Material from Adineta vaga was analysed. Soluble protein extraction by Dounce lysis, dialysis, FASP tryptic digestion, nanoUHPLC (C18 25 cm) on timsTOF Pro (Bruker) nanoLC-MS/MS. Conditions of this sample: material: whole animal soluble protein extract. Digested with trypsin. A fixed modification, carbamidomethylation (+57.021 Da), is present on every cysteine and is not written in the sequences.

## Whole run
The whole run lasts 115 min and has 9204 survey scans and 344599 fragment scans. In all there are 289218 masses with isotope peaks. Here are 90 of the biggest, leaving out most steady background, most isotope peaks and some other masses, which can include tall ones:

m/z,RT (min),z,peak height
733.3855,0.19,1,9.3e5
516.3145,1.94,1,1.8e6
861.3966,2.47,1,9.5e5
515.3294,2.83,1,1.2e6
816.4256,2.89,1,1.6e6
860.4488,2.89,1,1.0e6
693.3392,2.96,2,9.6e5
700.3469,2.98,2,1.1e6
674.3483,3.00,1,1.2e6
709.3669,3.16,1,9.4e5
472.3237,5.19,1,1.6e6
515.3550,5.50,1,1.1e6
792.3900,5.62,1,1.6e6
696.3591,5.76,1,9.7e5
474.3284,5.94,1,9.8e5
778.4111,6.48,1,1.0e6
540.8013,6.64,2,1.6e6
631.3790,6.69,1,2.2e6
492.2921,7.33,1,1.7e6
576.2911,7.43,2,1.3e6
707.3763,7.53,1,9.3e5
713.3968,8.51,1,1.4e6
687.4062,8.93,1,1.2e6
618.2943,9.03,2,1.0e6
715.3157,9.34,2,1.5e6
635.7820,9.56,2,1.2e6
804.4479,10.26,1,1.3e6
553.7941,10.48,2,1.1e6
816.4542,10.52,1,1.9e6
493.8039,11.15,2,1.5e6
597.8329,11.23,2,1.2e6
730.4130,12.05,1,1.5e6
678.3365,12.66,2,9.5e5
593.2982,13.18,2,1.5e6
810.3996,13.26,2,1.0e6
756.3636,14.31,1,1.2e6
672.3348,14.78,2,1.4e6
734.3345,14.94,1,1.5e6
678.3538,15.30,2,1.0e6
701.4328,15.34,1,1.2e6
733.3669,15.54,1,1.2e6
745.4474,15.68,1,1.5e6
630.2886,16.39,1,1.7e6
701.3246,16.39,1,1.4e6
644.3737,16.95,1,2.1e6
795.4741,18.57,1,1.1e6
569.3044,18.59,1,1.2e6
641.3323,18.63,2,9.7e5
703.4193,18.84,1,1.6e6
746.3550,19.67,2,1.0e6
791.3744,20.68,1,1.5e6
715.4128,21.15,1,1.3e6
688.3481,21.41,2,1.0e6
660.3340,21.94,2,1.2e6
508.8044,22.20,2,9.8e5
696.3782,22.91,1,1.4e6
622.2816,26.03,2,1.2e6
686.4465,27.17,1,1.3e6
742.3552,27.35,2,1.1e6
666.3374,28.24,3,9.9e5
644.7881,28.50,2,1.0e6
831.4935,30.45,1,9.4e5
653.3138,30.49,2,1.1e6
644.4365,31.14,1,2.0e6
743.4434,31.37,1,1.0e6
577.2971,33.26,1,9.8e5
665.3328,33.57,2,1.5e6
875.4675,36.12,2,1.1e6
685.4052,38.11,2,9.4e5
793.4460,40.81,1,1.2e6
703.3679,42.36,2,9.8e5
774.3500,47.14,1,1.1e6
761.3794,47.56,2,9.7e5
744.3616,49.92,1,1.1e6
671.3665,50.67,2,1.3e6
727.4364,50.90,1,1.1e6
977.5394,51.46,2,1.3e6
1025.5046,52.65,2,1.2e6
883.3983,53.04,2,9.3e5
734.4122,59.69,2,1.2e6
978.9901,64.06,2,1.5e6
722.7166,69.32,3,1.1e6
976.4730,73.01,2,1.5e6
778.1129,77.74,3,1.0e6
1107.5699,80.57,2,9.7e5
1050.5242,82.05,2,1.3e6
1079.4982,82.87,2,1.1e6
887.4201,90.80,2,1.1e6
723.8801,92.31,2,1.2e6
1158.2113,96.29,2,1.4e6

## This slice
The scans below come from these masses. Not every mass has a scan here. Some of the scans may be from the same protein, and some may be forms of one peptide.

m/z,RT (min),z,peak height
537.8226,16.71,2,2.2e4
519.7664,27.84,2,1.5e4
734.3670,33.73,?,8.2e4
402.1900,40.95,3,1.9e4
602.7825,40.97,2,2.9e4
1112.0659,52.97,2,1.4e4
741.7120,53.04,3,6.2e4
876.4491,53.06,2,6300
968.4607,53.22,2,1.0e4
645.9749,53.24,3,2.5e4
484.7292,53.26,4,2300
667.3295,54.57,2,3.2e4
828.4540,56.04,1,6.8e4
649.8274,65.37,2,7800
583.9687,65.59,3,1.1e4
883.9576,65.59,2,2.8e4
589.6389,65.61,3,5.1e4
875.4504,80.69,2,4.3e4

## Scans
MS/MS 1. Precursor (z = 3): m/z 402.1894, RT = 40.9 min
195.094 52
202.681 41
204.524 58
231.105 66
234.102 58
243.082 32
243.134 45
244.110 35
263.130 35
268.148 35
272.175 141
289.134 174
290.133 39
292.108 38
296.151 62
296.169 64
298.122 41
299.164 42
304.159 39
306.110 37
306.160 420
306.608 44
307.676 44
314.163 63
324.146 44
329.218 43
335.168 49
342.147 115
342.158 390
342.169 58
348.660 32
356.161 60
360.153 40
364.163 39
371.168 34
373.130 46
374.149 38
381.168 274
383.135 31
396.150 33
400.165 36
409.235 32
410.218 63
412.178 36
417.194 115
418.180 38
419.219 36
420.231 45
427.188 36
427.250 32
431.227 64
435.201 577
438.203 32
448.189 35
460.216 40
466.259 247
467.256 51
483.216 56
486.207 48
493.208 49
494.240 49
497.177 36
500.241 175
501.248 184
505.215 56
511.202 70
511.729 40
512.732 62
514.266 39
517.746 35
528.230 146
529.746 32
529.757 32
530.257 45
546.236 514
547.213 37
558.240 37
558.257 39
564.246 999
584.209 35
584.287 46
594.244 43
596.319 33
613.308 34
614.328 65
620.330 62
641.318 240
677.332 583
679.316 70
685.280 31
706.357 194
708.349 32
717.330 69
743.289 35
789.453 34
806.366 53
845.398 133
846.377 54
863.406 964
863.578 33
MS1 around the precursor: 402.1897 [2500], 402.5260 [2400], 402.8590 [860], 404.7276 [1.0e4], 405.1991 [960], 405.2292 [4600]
Proposed peptides:
  FGHWIEEMR - near certain, 99%
Protein: Uncharacterized protein (XAT740_LOCUS46994, A0A816AE98, Adineta ricciae)
Fragment ions:
- internal-IE, 243.134
- y2-NH3, 289.134
- y2, 306.160
- a3, 314.163
- b3-H2O, 324.146
- b3, 342.158
- internal-GHW, 381.168
- y3-H2O, 417.194
- y3-NH3, 418.180
- y3, 435.201
- a4, 500.241
- b4, 528.230
- y4-H2O, 546.236
- y4-NH3, 547.213
- internal-WIEE, 558.257
- y4, 564.246
- b5, 641.318
- y5, 677.332
- y6-H2O, 845.398
- y6-NH3, 846.377
- y6, 863.406

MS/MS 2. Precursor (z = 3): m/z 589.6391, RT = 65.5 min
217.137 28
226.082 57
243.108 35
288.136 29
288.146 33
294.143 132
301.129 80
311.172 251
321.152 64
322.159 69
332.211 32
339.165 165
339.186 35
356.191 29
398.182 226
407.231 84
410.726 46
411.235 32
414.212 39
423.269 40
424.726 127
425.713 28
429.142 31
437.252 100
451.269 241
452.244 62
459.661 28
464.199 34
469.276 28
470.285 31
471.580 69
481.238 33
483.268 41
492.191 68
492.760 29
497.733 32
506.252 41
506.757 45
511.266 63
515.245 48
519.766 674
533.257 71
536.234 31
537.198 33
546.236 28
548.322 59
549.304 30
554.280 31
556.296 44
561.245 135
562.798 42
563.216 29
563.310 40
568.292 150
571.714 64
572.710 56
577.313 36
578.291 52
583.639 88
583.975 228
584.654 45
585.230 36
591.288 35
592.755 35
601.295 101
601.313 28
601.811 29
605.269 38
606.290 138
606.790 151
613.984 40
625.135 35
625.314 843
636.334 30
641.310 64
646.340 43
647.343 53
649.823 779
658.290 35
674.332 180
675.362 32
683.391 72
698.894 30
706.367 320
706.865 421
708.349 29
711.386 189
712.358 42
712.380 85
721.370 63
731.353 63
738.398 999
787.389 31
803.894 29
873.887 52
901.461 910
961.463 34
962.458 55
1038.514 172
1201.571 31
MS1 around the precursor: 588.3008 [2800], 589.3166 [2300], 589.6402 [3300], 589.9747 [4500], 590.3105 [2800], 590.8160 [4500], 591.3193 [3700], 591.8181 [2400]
Proposed peptides:
  QNILPYHYLGMVYR - near certain, 99%
Protein: Uncharacterized protein (XAT740_LOCUS46994, A0A816AE98, Adineta ricciae)
Fragment ions:
- b2-NH3, 226.082
- b2, 243.108
- internal-GMV, 288.136
- internal-YH, 301.129
- y2-NH3, 321.152
- b3-NH3, 339.165
- b3, 356.191
- internal-PYH, 398.182
- internal-HYL, 414.212
- b7-H2O++, 424.726
- y3, 437.252
- b4-H2O, 451.269
- b4-NH3, 452.244
- b4, 469.276
- b8-H2O++, 506.252
- b8-H2O++ iso1, 506.757
- internal-LPYH, 511.266
- y8++, 519.766
- b5-H2O, 548.322
- b5-NH3, 549.304
- internal-PYHY, 561.245
- b9-H2O++, 562.798
- y4, 568.292
- p-H2O+++, 583.639
- y9++, 601.295
- y5, 625.314
- y10-NH3++, 641.310
- y10++, 649.823
- internal-PYHYL, 674.332
- y11++, 706.367
- b12-NH3++, 706.865
- b6-H2O, 711.386
- b6-NH3, 712.358
- y6-NH3, 721.370
- internal-PYHYLG, 731.353
- y6, 738.398
- y7, 901.461
- y8, 1038.514
- y9, 1201.571

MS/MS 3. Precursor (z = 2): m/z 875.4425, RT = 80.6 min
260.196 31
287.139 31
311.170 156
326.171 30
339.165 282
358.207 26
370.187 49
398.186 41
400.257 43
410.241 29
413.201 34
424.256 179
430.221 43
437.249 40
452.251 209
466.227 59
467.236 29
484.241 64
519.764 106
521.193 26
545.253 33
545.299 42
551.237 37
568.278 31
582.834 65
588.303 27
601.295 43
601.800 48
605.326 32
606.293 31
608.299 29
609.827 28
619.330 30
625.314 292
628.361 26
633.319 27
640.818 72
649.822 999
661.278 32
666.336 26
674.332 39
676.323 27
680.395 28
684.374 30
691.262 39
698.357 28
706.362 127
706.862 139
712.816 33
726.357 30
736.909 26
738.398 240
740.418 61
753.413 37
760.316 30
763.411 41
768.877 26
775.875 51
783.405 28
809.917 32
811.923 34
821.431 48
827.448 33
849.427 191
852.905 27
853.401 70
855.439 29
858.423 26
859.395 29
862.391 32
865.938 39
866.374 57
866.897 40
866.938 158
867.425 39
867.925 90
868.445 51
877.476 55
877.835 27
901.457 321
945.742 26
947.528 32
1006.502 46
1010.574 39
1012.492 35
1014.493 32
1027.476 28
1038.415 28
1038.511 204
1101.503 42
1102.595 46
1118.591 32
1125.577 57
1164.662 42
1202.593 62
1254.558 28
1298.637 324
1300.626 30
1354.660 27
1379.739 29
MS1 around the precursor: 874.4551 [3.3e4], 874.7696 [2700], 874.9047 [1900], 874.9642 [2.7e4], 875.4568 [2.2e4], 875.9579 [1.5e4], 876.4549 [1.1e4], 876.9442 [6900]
Against scan 2, the neutral mass is about 17.03 Da lighter. Recurring here: scan 2's y5, y6, y7, y8, y8++, y9++, y10++ and y11++. Shifted by that mass: that scan's b3 to 339.165, b4 to 452.251.
Proposed peptides:
  [Gln->pyro-Glu]-QNILPYHYLGMVYR - near certain, 99%
Protein: Uncharacterized protein (XAT740_LOCUS46994, A0A816AE98, Adineta ricciae)
Fragment ions:
- a3, 311.170
- b3, 339.165
- a4, 424.256
- y3, 437.249
- b4, 452.251
- y8++, 519.764
- y9++, 601.295
- y9++ iso1, 601.800
- y5, 625.314
- y10++, 649.822
- internal-PYHYL, 674.332
- y11++, 706.362
- b12++, 706.862
- y6, 738.398
- a7, 821.431
- b7, 849.427
- p-NH3++, 866.938
- y7, 901.457
- b8, 1012.492
- y8, 1038.511
- b9, 1125.577
- y10, 1298.637

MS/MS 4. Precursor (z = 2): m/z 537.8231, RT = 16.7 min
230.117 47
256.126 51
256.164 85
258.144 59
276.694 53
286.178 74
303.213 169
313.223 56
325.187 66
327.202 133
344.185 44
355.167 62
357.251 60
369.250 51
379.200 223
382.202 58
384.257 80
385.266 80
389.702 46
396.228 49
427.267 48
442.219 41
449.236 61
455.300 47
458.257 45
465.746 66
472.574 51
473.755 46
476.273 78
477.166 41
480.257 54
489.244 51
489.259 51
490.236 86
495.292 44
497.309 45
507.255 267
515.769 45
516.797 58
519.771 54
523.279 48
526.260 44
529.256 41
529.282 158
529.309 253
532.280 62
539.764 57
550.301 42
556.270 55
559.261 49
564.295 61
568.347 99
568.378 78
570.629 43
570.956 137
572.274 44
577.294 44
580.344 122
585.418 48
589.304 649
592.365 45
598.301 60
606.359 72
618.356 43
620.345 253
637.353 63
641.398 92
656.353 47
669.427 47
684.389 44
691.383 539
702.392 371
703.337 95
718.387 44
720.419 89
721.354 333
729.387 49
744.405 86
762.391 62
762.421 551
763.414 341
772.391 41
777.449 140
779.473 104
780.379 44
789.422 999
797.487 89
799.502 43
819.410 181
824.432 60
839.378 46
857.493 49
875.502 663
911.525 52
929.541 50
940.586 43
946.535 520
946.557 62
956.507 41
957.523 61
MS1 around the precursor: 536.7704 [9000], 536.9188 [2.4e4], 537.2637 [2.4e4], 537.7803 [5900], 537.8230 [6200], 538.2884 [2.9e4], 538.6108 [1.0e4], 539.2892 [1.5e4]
Proposed peptides:
  KALAAIQTMK - near certain, 99%
Protein: Uncharacterized protein (XAT740_LOCUS46994, A0A816AE98, Adineta ricciae)
Fragment ions:
- internal-ALA, 256.164
- b3, 313.223
- internal-ALAA, 327.202
- internal-LAAI, 369.250
- y3, 379.200
- b4, 384.257
- b5, 455.300
- y4-H2O, 489.244
- y4-NH3, 490.236
- y4, 507.255
- p-NH3++, 529.309
- b6, 568.378
- y5, 620.345
- y6, 691.383
- y7-H2O, 744.405
- y7, 762.421
- b8-H2O, 779.473
- b8, 797.487
- y8-H2O, 857.493
- y8, 875.502
- y9, 946.535

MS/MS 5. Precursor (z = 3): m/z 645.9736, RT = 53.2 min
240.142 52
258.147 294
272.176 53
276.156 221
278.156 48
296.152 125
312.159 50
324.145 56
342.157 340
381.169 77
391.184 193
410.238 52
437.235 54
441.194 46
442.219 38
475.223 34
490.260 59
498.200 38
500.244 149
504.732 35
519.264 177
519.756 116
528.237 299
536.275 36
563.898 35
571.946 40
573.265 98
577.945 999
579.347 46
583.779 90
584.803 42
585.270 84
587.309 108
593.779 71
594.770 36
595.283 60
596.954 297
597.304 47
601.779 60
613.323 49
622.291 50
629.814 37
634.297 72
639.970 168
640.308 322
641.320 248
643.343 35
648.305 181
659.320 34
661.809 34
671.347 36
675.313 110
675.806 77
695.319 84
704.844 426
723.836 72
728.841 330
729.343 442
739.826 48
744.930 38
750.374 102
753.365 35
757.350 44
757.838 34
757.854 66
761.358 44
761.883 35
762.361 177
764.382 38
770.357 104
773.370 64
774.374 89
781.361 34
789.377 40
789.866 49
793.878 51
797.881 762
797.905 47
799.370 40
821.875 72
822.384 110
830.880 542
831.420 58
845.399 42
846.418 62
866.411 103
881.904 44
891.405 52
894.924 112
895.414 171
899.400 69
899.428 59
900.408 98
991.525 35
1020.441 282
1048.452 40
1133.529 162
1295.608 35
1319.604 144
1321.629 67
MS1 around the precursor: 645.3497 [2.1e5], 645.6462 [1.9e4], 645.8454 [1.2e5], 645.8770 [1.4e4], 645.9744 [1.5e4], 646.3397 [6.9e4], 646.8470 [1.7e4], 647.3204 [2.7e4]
Against scan 1, this peptide measures about 731.35 Da heavier. The peaks in common include scan 1's b3, b4 and b5. Shifted by that mass: scan 1's y4 to 1295.608 (y10 here).
Proposed peptides:
  FGHWIEEMRYPVDEK - near certain, 99%
Protein: Uncharacterized protein (XAT740_LOCUS46994, A0A816AE98, Adineta ricciae)
Fragment ions:
- y2-H2O, 258.147
- y2, 276.156
- b5-H2O++, 312.159
- b3-H2O, 324.145
- b3, 342.157
- internal-GHW, 381.169
- y3, 391.184
- b7-H2O++, 441.194
- internal-YPVD, 475.223
- y4, 490.260
- a4, 500.244
- y8++, 519.264
- b4, 528.237
- y13+++, 577.945
- y9++, 583.779
- b9-NH3++, 585.270
- y5, 587.309
- b9++, 593.779
- y14+++, 596.954
- a5, 613.323
- p-H2O+++, 639.970
- p-NH3+++, 640.308
- b5, 641.320
- y10++, 648.305
- b10++, 675.313
- y11++, 704.844
- b11++, 723.836
- y6, 750.374
- b6, 770.357
- b12++, 773.370
- y12-NH3++, 789.377
- y12++, 797.881
- b13-H2O++, 821.875
- b13-NH3++, 822.384
- b13++, 830.880
- y13++, 866.411
- y14++, 894.924
- b14++, 895.414
- b7, 899.400
- y10, 1295.608

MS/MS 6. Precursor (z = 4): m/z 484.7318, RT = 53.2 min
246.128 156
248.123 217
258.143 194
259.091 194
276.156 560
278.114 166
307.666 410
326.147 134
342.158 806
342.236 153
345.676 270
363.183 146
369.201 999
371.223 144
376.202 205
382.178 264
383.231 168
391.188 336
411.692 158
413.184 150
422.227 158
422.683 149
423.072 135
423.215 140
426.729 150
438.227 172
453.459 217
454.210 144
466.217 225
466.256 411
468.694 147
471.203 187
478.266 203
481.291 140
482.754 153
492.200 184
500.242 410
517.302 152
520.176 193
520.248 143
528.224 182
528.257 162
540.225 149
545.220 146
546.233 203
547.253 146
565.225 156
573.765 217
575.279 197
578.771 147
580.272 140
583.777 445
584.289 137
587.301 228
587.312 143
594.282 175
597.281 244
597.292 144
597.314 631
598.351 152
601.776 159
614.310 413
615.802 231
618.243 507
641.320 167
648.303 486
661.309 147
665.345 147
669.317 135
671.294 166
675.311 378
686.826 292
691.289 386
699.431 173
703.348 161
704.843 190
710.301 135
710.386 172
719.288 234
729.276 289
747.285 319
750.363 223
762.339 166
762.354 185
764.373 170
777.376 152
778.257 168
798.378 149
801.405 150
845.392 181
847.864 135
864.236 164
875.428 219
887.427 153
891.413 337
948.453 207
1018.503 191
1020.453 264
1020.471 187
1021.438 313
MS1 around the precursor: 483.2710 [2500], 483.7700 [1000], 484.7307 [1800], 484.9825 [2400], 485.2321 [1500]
Same neutral mass as scan 5, in a different charge state and at about the same time. The peaks in common include that scan's b10++, y2, y3, y5, y6, y9++, y10++ and y11++.
Proposed peptides:
  FGHWIEEMRYPVDEK - near certain, 99%
Protein: Uncharacterized protein (XAT740_LOCUS46994, A0A816AE98, Adineta ricciae)
Fragment ions:
- y2-H2O, 258.143
- y2, 276.156
- b3, 342.158
- y3, 391.188
- internal-EEMR, 546.233
- y9++, 583.777
- y5, 587.301
- b14+++, 597.281
- b5, 641.320
- y10++, 648.303
- b10++, 675.311
- y11++, 704.843
- y6, 750.363
- b12-H2O++, 764.373
- y8-NH3, 1020.471

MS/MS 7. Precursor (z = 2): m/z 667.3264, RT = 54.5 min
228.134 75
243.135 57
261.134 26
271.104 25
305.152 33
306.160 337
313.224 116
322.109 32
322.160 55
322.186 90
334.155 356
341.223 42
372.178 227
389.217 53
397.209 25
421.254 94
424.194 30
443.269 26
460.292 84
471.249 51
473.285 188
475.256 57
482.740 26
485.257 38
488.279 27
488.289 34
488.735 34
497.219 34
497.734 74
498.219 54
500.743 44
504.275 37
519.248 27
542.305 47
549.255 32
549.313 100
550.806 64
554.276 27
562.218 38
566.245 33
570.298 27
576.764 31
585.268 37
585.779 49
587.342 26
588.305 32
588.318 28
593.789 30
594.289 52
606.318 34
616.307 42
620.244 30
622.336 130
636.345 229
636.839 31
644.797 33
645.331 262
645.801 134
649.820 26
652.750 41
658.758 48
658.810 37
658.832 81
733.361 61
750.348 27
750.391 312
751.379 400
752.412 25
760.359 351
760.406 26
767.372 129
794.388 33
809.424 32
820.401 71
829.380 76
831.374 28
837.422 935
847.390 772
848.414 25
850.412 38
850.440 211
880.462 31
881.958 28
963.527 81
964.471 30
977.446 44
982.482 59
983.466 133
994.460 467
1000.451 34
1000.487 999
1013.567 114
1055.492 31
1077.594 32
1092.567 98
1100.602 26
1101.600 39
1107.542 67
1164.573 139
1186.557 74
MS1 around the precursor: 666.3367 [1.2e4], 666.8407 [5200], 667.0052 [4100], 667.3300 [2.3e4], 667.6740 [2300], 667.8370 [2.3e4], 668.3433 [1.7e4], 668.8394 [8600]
Proposed peptides:
  FWYSNSQVFR - near certain, 99%
Protein: Uncharacterized protein (XAT740_LOCUS46994, A0A816AE98, Adineta ricciae)
Fragment ions:
- internal-QV, 228.134
- a2, 306.160
- y2, 322.186
- b2, 334.155
- y3, 421.254
- b3, 497.219
- y8++, 500.743
- y4, 549.313
- b4-H2O, 566.245
- y9-NH3++, 585.268
- y9++, 593.789
- y5, 636.345
- p-NH3++, 658.810
- y6-NH3, 733.361
- y6, 750.391
- y7-NH3, 820.401
- y7, 837.422
- y8-H2O, 982.482
- y8-NH3, 983.466
- y8, 1000.487
- y9, 1186.557
Likely co-fragmented peptide: LEEIVEFAQTR, 2+, precursor 667.85. Ions: b2 243.135, b3 372.178, b4 485.257, y7 850.440, y8 963.527, y9 1092.567

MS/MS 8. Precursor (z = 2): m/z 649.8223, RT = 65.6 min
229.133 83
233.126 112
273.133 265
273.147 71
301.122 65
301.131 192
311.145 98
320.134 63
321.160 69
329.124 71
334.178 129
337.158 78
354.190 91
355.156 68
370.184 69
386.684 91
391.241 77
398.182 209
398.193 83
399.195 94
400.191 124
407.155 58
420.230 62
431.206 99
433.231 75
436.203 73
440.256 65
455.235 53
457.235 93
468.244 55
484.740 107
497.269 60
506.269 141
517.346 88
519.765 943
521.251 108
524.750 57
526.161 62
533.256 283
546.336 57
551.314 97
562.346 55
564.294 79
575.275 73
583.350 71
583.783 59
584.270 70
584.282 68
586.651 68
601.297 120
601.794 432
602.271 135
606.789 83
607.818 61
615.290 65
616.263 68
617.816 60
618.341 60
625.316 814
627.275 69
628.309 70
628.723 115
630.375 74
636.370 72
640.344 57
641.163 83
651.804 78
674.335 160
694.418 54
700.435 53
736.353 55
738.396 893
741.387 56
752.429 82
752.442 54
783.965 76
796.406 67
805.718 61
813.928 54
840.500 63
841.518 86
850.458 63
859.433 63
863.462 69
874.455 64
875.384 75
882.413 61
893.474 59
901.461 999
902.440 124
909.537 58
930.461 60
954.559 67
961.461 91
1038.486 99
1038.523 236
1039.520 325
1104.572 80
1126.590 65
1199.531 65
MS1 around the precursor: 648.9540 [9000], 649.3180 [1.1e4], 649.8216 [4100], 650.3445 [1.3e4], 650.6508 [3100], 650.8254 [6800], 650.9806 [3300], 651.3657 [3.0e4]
Compared with scan 2, the neutral mass is about 468.27 Da lighter. Shared peaks include that scan's y5, y6, y7, y8, y8++ and y9++.
Proposed peptides:
  PYHYLGMVYR - near certain, 99%
Protein: Uncharacterized protein (XAT740_LOCUS46994, A0A816AE98, Adineta ricciae)
Fragment ions:
- a2, 233.126
- y2-NH3, 321.160
- internal-YLG, 334.178
- a3, 370.184
- b3, 398.182
- y3-NH3, 420.230
- y8++, 519.765
- y9++, 601.297
- y5, 625.316
- b5, 674.335
- y6, 738.396
- y7, 901.461
- b8, 961.461
- y8, 1038.523

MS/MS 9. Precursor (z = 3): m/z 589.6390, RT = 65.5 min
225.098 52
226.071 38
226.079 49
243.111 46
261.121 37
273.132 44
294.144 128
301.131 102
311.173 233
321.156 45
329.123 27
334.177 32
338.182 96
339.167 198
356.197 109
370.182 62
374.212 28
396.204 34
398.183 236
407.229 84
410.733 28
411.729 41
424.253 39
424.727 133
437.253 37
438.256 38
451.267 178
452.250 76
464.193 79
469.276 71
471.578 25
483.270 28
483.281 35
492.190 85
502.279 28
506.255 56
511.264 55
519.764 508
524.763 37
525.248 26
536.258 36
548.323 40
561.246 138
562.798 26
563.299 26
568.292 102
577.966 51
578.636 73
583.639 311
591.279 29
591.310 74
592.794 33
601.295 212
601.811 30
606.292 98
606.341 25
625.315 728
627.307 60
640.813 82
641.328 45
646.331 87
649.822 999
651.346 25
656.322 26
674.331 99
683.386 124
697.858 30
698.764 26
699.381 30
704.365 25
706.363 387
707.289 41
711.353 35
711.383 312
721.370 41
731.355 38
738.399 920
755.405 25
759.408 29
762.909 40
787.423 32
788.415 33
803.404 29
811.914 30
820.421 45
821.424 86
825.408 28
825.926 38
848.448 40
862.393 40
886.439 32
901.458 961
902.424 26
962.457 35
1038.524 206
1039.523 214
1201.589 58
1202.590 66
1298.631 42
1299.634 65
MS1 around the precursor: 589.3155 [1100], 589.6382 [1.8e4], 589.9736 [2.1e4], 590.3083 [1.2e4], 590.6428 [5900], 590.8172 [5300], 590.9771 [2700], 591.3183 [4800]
Same precursor as scan 2 and at about the same time. The peaks in common include scan 2's y6, y7, y8, y8++, y9, y9++, y10++ and y11++.
Proposed peptides:
  QNILPYHYLGMVYR - near certain, 99%
Protein: Uncharacterized protein (XAT740_LOCUS46994, A0A816AE98, Adineta ricciae)
Fragment ions:
- b2-H2O, 225.098
- b2-NH3, 226.079
- b2, 243.111
- internal-YH-CO, 273.132
- internal-YH, 301.131
- y2-NH3, 321.156
- internal-YLG, 334.177
- y2, 338.182
- b3-NH3, 339.167
- b3, 356.197
- internal-PYH, 398.183
- b7-H2O++, 424.727
- y3, 437.253
- b4-H2O, 451.267
- b4-NH3, 452.250
- internal-YHY, 464.193
- b4, 469.276
- b8-H2O++, 506.255
- internal-LPYH, 511.264
- y8++, 519.764
- b5-H2O, 548.323
- internal-PYHY, 561.246
- b9-H2O++, 562.798
- b9-NH3++, 563.299
- y4, 568.292
- p-H2O+++, 583.639
- b10-H2O++, 591.310
- y9++, 601.295
- y5, 625.315
- y10++, 649.822
- internal-PYHYL, 674.331
- y11-NH3++, 697.858
- y11++, 706.363
- b6-H2O, 711.383
- y6-NH3, 721.370
- internal-PYHYLG, 731.355
- y6, 738.399
- y12++, 762.909
- b7-H2O, 848.448
- y7, 901.458
- y8, 1038.524
- y8 iso1, 1039.523
- y9, 1201.589
- y9 iso1, 1202.590
- y10, 1298.631
- y10 iso1, 1299.634

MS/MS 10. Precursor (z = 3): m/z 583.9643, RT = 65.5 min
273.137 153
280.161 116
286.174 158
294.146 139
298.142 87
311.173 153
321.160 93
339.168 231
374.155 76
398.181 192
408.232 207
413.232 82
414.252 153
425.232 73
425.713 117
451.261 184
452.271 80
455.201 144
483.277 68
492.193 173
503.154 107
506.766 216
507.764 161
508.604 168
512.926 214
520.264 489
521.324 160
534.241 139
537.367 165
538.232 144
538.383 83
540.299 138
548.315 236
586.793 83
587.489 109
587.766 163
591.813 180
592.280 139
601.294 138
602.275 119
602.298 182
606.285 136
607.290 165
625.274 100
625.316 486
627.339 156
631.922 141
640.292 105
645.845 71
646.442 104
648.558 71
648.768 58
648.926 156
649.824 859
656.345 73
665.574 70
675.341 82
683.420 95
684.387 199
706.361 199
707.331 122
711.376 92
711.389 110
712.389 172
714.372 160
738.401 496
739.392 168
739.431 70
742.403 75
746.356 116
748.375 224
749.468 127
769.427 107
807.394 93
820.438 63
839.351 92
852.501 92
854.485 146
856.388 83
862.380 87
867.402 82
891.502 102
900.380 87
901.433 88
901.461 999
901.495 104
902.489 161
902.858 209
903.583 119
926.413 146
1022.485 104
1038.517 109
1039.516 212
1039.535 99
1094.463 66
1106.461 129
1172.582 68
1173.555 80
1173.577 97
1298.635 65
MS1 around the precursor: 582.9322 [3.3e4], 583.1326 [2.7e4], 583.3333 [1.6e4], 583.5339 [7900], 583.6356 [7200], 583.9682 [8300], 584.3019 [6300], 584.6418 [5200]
The same neutral mass as scan 3, in a different charge state, but 15 min earlier. Recurring here: that scan's y5, y6, y7, y8, y9++, y10, y10++ and y11++.
Proposed peptides:
  [Gln->pyro-Glu]-QNILPYHYLGMVYR - near certain, 99%
Protein: Uncharacterized protein (XAT740_LOCUS46994, A0A816AE98, Adineta ricciae)
Fragment ions:
- a3, 311.173
- b3-H2O, 321.160
- b3, 339.168
- internal-PYH, 398.181
- y9++, 601.294
- y5, 625.316
- y10++, 649.824
- y11++, 706.361
- y6, 738.401
- y7, 901.461
- y8, 1038.517
- y10, 1298.635

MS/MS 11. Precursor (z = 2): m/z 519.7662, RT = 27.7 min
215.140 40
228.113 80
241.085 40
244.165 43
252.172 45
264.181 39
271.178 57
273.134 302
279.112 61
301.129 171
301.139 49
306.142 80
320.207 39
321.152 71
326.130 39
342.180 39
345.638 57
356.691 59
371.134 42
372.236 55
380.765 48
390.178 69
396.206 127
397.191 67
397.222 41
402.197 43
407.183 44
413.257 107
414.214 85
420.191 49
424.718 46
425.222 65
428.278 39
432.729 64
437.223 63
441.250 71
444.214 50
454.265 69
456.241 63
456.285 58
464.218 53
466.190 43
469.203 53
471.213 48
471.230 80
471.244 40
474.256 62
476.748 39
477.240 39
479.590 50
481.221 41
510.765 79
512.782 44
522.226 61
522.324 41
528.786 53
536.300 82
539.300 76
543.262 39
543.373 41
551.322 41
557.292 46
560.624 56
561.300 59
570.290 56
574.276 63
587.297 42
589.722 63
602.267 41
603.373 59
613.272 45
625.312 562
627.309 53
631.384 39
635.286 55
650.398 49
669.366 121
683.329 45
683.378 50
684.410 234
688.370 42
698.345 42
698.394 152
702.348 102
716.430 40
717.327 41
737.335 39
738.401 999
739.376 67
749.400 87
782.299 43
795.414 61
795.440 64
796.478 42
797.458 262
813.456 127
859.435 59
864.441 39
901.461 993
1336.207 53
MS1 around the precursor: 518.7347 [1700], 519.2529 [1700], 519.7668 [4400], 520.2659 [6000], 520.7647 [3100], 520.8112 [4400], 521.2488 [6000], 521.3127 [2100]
Compared with scan 8, this peptide measures about 260.11 Da lighter. The peaks in common include scan 8's y5, y6 and y7. Shifted by that mass: that scan's b5 to 414.214 (b3 here).
Proposed peptides:
  HYLGMVYR - near certain, 99%
Protein: Uncharacterized protein (XAT740_LOCUS46994, A0A816AE98, Adineta ricciae)
Fragment ions:
- a2, 273.134
- b2, 301.129
- y2-NH3, 321.152
- b3-H2O, 396.206
- b3, 414.214
- b4, 471.230
- y5, 625.312
- b6-H2O, 683.329
- y6, 738.401
- y7, 901.461

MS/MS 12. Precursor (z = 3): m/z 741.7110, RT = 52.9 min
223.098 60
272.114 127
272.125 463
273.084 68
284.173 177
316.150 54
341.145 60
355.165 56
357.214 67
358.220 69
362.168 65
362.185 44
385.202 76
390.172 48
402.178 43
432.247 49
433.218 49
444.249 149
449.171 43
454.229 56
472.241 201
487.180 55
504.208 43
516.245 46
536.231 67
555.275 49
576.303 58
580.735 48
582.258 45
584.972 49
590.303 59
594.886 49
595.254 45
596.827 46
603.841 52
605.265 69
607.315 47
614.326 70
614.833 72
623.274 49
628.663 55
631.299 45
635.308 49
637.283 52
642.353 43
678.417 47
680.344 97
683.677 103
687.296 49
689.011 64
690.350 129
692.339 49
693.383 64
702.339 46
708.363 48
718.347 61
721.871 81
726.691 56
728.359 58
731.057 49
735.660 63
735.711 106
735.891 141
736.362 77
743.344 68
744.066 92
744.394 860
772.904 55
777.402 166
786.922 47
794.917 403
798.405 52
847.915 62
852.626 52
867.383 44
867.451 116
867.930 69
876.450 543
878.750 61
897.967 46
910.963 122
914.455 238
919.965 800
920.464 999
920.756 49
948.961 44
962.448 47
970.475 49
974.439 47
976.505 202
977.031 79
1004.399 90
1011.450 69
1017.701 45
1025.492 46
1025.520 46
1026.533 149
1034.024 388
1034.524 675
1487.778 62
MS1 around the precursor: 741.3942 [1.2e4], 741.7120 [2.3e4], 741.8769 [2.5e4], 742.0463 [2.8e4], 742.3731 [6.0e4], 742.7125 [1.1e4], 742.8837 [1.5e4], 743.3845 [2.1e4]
Proposed peptides:
  GVDLSYTPYTIVHHQLDHK - near certain, 99%
Protein: Uncharacterized protein (XAT740_LOCUS46994, A0A816AE98, Adineta ricciae)
Fragment ions:
- b3, 272.125
- y2, 284.173
- internal-DLS, 316.150
- a5, 444.249
- b5-H2O, 454.229
- b5, 472.241
- y10++, 614.326
- y10++ iso1, 614.833
- b6, 635.308
- b7-H2O, 718.347
- p-H2O+++, 735.711
- y12-NH3++, 735.891
- b7, 736.362
- y12++, 744.394
- y6, 777.402
- y13++, 794.917
- b15-NH3++, 847.915
- y14-H2O++, 867.451
- y14-NH3++, 867.930
- y14++, 876.450
- y15-H2O++, 910.963
- y7, 914.455
- y15++, 919.965
- y15++ iso1, 920.464
- b17++, 970.475
- y16++, 976.505
- y17-NH3++, 1025.492
- y17++, 1034.024
- y17++ iso1, 1034.524
- y12, 1487.778

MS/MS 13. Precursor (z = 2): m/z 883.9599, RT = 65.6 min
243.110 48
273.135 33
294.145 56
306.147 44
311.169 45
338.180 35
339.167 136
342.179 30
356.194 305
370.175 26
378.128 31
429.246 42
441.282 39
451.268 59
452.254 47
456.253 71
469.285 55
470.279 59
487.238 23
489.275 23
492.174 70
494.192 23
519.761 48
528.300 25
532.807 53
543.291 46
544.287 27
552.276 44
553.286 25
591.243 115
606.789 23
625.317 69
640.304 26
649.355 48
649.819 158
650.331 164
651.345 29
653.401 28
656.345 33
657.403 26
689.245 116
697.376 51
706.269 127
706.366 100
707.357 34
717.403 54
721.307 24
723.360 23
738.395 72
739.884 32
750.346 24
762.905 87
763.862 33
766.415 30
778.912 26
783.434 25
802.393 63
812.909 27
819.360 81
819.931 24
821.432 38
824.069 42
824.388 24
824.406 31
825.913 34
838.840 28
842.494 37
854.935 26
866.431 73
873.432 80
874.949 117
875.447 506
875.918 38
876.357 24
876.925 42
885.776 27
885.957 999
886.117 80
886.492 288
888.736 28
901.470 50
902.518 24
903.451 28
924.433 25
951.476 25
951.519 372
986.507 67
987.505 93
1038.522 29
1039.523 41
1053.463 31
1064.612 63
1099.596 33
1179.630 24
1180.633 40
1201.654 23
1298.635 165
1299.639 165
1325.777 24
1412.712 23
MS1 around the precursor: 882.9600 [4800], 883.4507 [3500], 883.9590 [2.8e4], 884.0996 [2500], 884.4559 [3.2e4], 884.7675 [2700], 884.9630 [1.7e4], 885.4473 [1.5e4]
Same neutral mass as scan 2, in a different charge state and at about the same time. Recurring here: scan 2's b4, y5, y6, y7, y8, y8++, y10++ and y11++.
Proposed peptides:
  QNILPYHYLGMVYR - near certain, 99%
Protein: Uncharacterized protein (XAT740_LOCUS46994, A0A816AE98, Adineta ricciae)
Fragment ions:
- b2, 243.110
- y2, 338.180
- b3-NH3, 339.167
- b3, 356.194
- a4, 441.282
- b4-H2O, 451.268
- b4-NH3, 452.254
- b4, 469.285
- y8++, 519.761
- y5, 625.317
- y10++, 649.819
- y11++, 706.366
- y6, 738.395
- y12++, 762.905
- y13++, 819.931
- p-H2O++, 874.949
- p-NH3++, 875.447
- y7, 901.470
- y8, 1038.522
- y10, 1298.635
- y10 iso1, 1299.639
- b12-NH3, 1412.712

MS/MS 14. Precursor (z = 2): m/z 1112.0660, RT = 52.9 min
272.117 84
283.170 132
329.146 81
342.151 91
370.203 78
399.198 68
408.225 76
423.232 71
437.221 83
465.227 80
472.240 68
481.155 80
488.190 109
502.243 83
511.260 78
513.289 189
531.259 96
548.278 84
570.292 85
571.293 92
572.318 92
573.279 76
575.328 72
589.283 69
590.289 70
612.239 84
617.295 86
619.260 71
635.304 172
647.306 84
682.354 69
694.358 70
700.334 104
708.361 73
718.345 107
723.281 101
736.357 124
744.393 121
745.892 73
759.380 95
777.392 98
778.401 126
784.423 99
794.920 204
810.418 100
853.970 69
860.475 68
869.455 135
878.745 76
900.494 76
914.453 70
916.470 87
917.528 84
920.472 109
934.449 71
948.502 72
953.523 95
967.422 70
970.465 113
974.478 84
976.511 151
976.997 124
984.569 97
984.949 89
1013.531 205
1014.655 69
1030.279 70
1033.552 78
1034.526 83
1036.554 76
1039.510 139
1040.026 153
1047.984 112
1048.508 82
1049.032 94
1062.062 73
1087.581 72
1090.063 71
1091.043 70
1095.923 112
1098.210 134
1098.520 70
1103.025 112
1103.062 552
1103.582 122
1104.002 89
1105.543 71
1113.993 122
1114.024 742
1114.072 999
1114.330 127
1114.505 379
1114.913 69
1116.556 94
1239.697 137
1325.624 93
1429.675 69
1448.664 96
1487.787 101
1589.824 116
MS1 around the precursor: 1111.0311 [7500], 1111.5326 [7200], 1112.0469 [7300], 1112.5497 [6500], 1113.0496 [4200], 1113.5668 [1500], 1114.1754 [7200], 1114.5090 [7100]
Same neutral mass as scan 12, in a different charge state and at about the same time. The peaks in common include scan 12's b7, b17++, y6, y7, y12, y12++, y13++ and y16++.
Proposed peptides:
  GVDLSYTPYTIVHHQLDHK - near certain, 99%
Protein: Uncharacterized protein (XAT740_LOCUS46994, A0A816AE98, Adineta ricciae)
Fragment ions:
- y3, 399.198
- b5, 472.240
- b6-H2O, 617.295
- b6, 635.304
- a7, 708.361
- b7-H2O, 718.345
- b7, 736.357
- y12++, 744.393
- y6-H2O, 759.380
- y6, 777.392
- y13++, 794.920
- y7, 914.453
- b17++, 970.465
- y16++, 976.511
- y8, 1013.531
- p-H2O++, 1103.062
- y12, 1487.787

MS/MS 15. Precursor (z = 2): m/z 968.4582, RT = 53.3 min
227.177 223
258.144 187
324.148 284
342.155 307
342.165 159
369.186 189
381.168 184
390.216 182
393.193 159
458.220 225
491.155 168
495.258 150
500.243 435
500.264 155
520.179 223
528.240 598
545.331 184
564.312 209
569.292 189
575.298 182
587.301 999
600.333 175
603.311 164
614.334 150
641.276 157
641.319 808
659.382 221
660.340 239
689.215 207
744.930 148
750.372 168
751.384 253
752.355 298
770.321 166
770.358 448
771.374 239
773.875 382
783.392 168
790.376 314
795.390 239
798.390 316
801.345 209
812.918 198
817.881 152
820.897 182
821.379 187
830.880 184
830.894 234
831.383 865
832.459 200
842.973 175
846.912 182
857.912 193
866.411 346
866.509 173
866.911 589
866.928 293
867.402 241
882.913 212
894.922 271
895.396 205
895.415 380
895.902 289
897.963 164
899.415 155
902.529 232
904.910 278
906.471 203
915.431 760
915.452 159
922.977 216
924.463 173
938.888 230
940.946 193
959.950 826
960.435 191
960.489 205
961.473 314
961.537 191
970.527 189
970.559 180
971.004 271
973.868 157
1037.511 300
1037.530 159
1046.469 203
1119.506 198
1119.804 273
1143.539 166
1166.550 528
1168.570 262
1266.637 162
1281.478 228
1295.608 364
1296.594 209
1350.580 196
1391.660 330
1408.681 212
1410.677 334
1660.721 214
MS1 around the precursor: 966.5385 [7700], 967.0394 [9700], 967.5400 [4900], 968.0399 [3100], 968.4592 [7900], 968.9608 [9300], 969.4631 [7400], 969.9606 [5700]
Same neutral mass as scan 5, in a different charge state and at about the same time. The peaks in common include scan 5's b7, b13++, b14++, y5, y6, y10, y13++ and y14++.
Proposed peptides:
  FGHWIEEMRYPVDEK - near certain, 99%
Protein: Uncharacterized protein (XAT740_LOCUS46994, A0A816AE98, Adineta ricciae)
Fragment ions:
- y2-H2O, 258.144
- b3-H2O, 324.148
- b3, 342.155
- internal-GHW, 381.168
- a4, 500.243
- b4, 528.240
- y5-H2O, 569.292
- y5, 587.301
- b5, 641.319
- y6, 750.372
- b6-H2O, 752.355
- b6, 770.358
- b13++, 830.880
- y13-NH3++, 857.912
- y13++, 866.411
- y13++ iso1, 866.911
- y14++, 894.922
- b14++, 895.396
- y14++ iso1, 895.415
- b14++ iso1, 895.902
- b7, 899.415
- y7, 906.471
- p-NH3++, 959.950
- y8, 1037.511
- y9, 1166.550
- y10, 1295.608
- y11-NH3, 1391.660
- y11, 1408.681

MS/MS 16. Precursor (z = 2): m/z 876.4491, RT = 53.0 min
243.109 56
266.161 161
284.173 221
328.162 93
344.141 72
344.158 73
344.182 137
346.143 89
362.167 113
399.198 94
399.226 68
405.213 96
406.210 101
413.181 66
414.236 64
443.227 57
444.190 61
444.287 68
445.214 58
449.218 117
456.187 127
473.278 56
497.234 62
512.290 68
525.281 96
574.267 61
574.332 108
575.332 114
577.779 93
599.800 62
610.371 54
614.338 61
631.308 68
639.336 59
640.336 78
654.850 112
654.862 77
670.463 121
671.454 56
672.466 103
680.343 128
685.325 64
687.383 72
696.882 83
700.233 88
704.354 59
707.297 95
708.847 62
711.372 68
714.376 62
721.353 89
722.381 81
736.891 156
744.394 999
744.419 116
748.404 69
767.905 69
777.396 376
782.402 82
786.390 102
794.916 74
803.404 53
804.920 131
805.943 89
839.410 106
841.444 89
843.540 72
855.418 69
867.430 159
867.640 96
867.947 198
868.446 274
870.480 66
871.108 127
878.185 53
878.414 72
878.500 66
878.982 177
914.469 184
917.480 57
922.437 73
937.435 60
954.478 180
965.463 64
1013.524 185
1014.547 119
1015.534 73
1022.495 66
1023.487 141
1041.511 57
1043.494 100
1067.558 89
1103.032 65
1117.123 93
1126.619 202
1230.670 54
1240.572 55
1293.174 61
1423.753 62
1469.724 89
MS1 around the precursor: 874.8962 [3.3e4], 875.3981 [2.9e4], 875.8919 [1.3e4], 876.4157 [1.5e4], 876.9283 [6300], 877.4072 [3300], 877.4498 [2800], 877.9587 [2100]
Compared with scan 12, the neutral mass is about 471.23 Da lighter. The peaks in common include scan 12's y2, y6, y7, y10++, y12++ and y13++.
Proposed peptides:
  YTPYTIVHHQLDHK - near certain, 99%
Protein: Uncharacterized protein (XAT740_LOCUS46994, A0A816AE98, Adineta ricciae)
Fragment ions:
- y2-H2O, 266.161
- y2, 284.173
- b3-H2O, 344.158
- b3, 362.167
- y3, 399.198
- y7-NH3++, 449.218
- y4, 512.290
- y10++, 614.338
- y5, 640.336
- b6-H2O, 721.353
- y12++, 744.394
- y6, 777.396
- y13-NH3++, 786.390
- y13++, 794.916
- b13++, 803.404
- p-H2O++, 867.430
- p-NH3++, 867.947
- p-NH3++ iso1, 868.446
- y7, 914.469
- y8, 1013.524
- y9, 1126.619

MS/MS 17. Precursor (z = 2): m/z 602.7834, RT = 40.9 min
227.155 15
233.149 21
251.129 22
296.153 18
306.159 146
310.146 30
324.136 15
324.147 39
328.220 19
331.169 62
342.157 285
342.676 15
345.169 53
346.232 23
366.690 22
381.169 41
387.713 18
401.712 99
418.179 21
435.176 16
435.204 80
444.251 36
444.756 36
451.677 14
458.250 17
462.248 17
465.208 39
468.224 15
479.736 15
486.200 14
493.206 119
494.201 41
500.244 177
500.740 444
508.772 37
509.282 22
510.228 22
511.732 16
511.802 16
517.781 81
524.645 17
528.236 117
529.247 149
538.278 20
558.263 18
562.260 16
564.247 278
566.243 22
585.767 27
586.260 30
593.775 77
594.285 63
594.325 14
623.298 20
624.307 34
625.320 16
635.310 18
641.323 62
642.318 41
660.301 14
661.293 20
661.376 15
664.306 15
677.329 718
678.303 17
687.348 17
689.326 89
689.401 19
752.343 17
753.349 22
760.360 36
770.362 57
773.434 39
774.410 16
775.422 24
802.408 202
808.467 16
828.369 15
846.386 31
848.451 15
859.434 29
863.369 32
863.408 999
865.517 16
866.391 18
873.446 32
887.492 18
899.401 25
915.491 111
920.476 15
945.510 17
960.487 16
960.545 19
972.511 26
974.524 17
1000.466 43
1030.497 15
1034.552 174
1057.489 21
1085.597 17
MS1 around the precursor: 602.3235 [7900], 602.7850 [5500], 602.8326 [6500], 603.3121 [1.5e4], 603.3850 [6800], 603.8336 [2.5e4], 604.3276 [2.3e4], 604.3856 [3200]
The same neutral mass as scan 1, at another charge and at about the same time. Shared peaks include scan 1's b3, b4, b5, y2, y3, y4, y5 and y6.
Proposed peptides:
  FGHWIEEMR - near certain, 99%
Protein: Uncharacterized protein (XAT740_LOCUS46994, A0A816AE98, Adineta ricciae)
Fragment ions:
- y2, 306.159
- b3-H2O, 324.147
- b3, 342.157
- internal-GHW, 381.169
- y3-NH3, 418.179
- y3, 435.204
- a4, 500.244
- y7++, 500.740
- b4-H2O, 510.228
- b4, 528.236
- y8++, 529.247
- y4, 564.247
- p-H2O++, 593.775
- b5, 641.323
- y5-NH3, 660.301
- y5, 677.329
- b6, 770.362
- y6-NH3, 846.386
- y6, 863.408
- b7, 899.401
- y7, 1000.466
- y8, 1057.489

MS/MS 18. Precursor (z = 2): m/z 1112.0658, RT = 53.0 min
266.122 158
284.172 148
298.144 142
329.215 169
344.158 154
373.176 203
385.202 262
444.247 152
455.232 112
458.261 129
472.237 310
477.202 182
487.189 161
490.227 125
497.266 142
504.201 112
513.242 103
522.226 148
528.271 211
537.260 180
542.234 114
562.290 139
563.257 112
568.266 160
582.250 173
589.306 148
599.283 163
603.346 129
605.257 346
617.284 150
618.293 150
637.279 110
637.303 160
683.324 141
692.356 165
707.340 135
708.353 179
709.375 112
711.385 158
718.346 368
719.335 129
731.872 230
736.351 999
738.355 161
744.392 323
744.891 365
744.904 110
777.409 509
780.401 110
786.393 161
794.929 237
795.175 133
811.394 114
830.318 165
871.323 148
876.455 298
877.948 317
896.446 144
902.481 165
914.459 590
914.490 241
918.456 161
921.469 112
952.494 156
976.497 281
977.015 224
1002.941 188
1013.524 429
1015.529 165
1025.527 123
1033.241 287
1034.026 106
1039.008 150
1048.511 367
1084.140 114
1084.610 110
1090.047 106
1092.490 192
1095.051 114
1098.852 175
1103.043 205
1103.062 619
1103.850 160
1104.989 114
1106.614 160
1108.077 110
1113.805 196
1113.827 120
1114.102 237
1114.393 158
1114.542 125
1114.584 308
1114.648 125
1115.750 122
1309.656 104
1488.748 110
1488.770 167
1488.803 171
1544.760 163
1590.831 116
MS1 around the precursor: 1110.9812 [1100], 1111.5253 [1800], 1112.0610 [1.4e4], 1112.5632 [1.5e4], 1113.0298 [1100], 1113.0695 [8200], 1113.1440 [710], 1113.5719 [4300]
The same precursor as scan 14 and at about the same time. Shared peaks include scan 14's b5, b7, y6, y7, y8, y12++, y13++ and y16++.
Proposed peptides:
  GVDLSYTPYTIVHHQLDHK - near certain, 99%
Protein: Uncharacterized protein (XAT740_LOCUS46994, A0A816AE98, Adineta ricciae)
Fragment ions:
- y2, 284.172
- b4, 385.202
- a5, 444.247
- b5, 472.237
- b6-H2O, 617.284
- a7, 708.353
- internal-PYTIVH, 711.385
- b7-H2O, 718.346
- b7, 736.351
- y12++, 744.392
- y12++ iso1, 744.891
- y6, 777.409
- y13-NH3++, 786.393
- y13++, 794.929
- y14++, 876.455
- y7-H2O, 896.446
- y7, 914.459
- y16++, 976.497
- y8, 1013.524
- y17++, 1034.026
- b18++, 1039.008
- p-H2O++, 1103.062
- b12, 1309.656

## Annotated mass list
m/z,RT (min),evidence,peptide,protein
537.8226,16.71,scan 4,KALAAIQTMK,Uncharacterized protein (A0A816AE98)
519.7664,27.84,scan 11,HYLGMVYR,Uncharacterized protein (A0A816AE98)
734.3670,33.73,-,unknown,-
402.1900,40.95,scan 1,FGHWIEEMR,Uncharacterized protein (A0A816AE98)
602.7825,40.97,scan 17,FGHWIEEMR,Uncharacterized protein (A0A816AE98)
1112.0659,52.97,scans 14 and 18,GVDLSYTPYTIVHHQLDHK,Uncharacterized protein (A0A816AE98)
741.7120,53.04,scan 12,GVDLSYTPYTIVHHQLDHK,Uncharacterized protein (A0A816AE98)
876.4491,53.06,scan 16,YTPYTIVHHQLDHK,Uncharacterized protein (A0A816AE98)
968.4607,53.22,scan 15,FGHWIEEMRYPVDEK,Uncharacterized protein (A0A816AE98)
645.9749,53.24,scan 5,FGHWIEEMRYPVDEK,Uncharacterized protein (A0A816AE98)
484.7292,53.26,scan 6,FGHWIEEMRYPVDEK,Uncharacterized protein (A0A816AE98)
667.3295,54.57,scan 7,FWYSNSQVFR,Uncharacterized protein (A0A816AE98)
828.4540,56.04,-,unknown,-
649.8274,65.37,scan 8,PYHYLGMVYR,Uncharacterized protein (A0A816AE98)
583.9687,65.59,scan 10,[Gln->pyro-Glu]-QNILPYHYLGMVYR,Uncharacterized protein (A0A816AE98)
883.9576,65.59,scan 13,QNILPYHYLGMVYR,Uncharacterized protein (A0A816AE98)
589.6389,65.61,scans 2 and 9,QNILPYHYLGMVYR,Uncharacterized protein (A0A816AE98)
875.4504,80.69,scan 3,[Gln->pyro-Glu]-QNILPYHYLGMVYR,Uncharacterized protein (A0A816AE98)

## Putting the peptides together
- Scans 1, 2, 3, 4, 5, 6, 7, 8, 9, 10, 11, 12, 13, 14, 15, 16, 17 and 18: 9 peptides of Uncharacterized protein (XAT740_LOCUS46994, A0A816AE98, Adineta ricciae). These scans cover residues 5-14, 23-36, 41-50 and 70-103 of its 115 residues.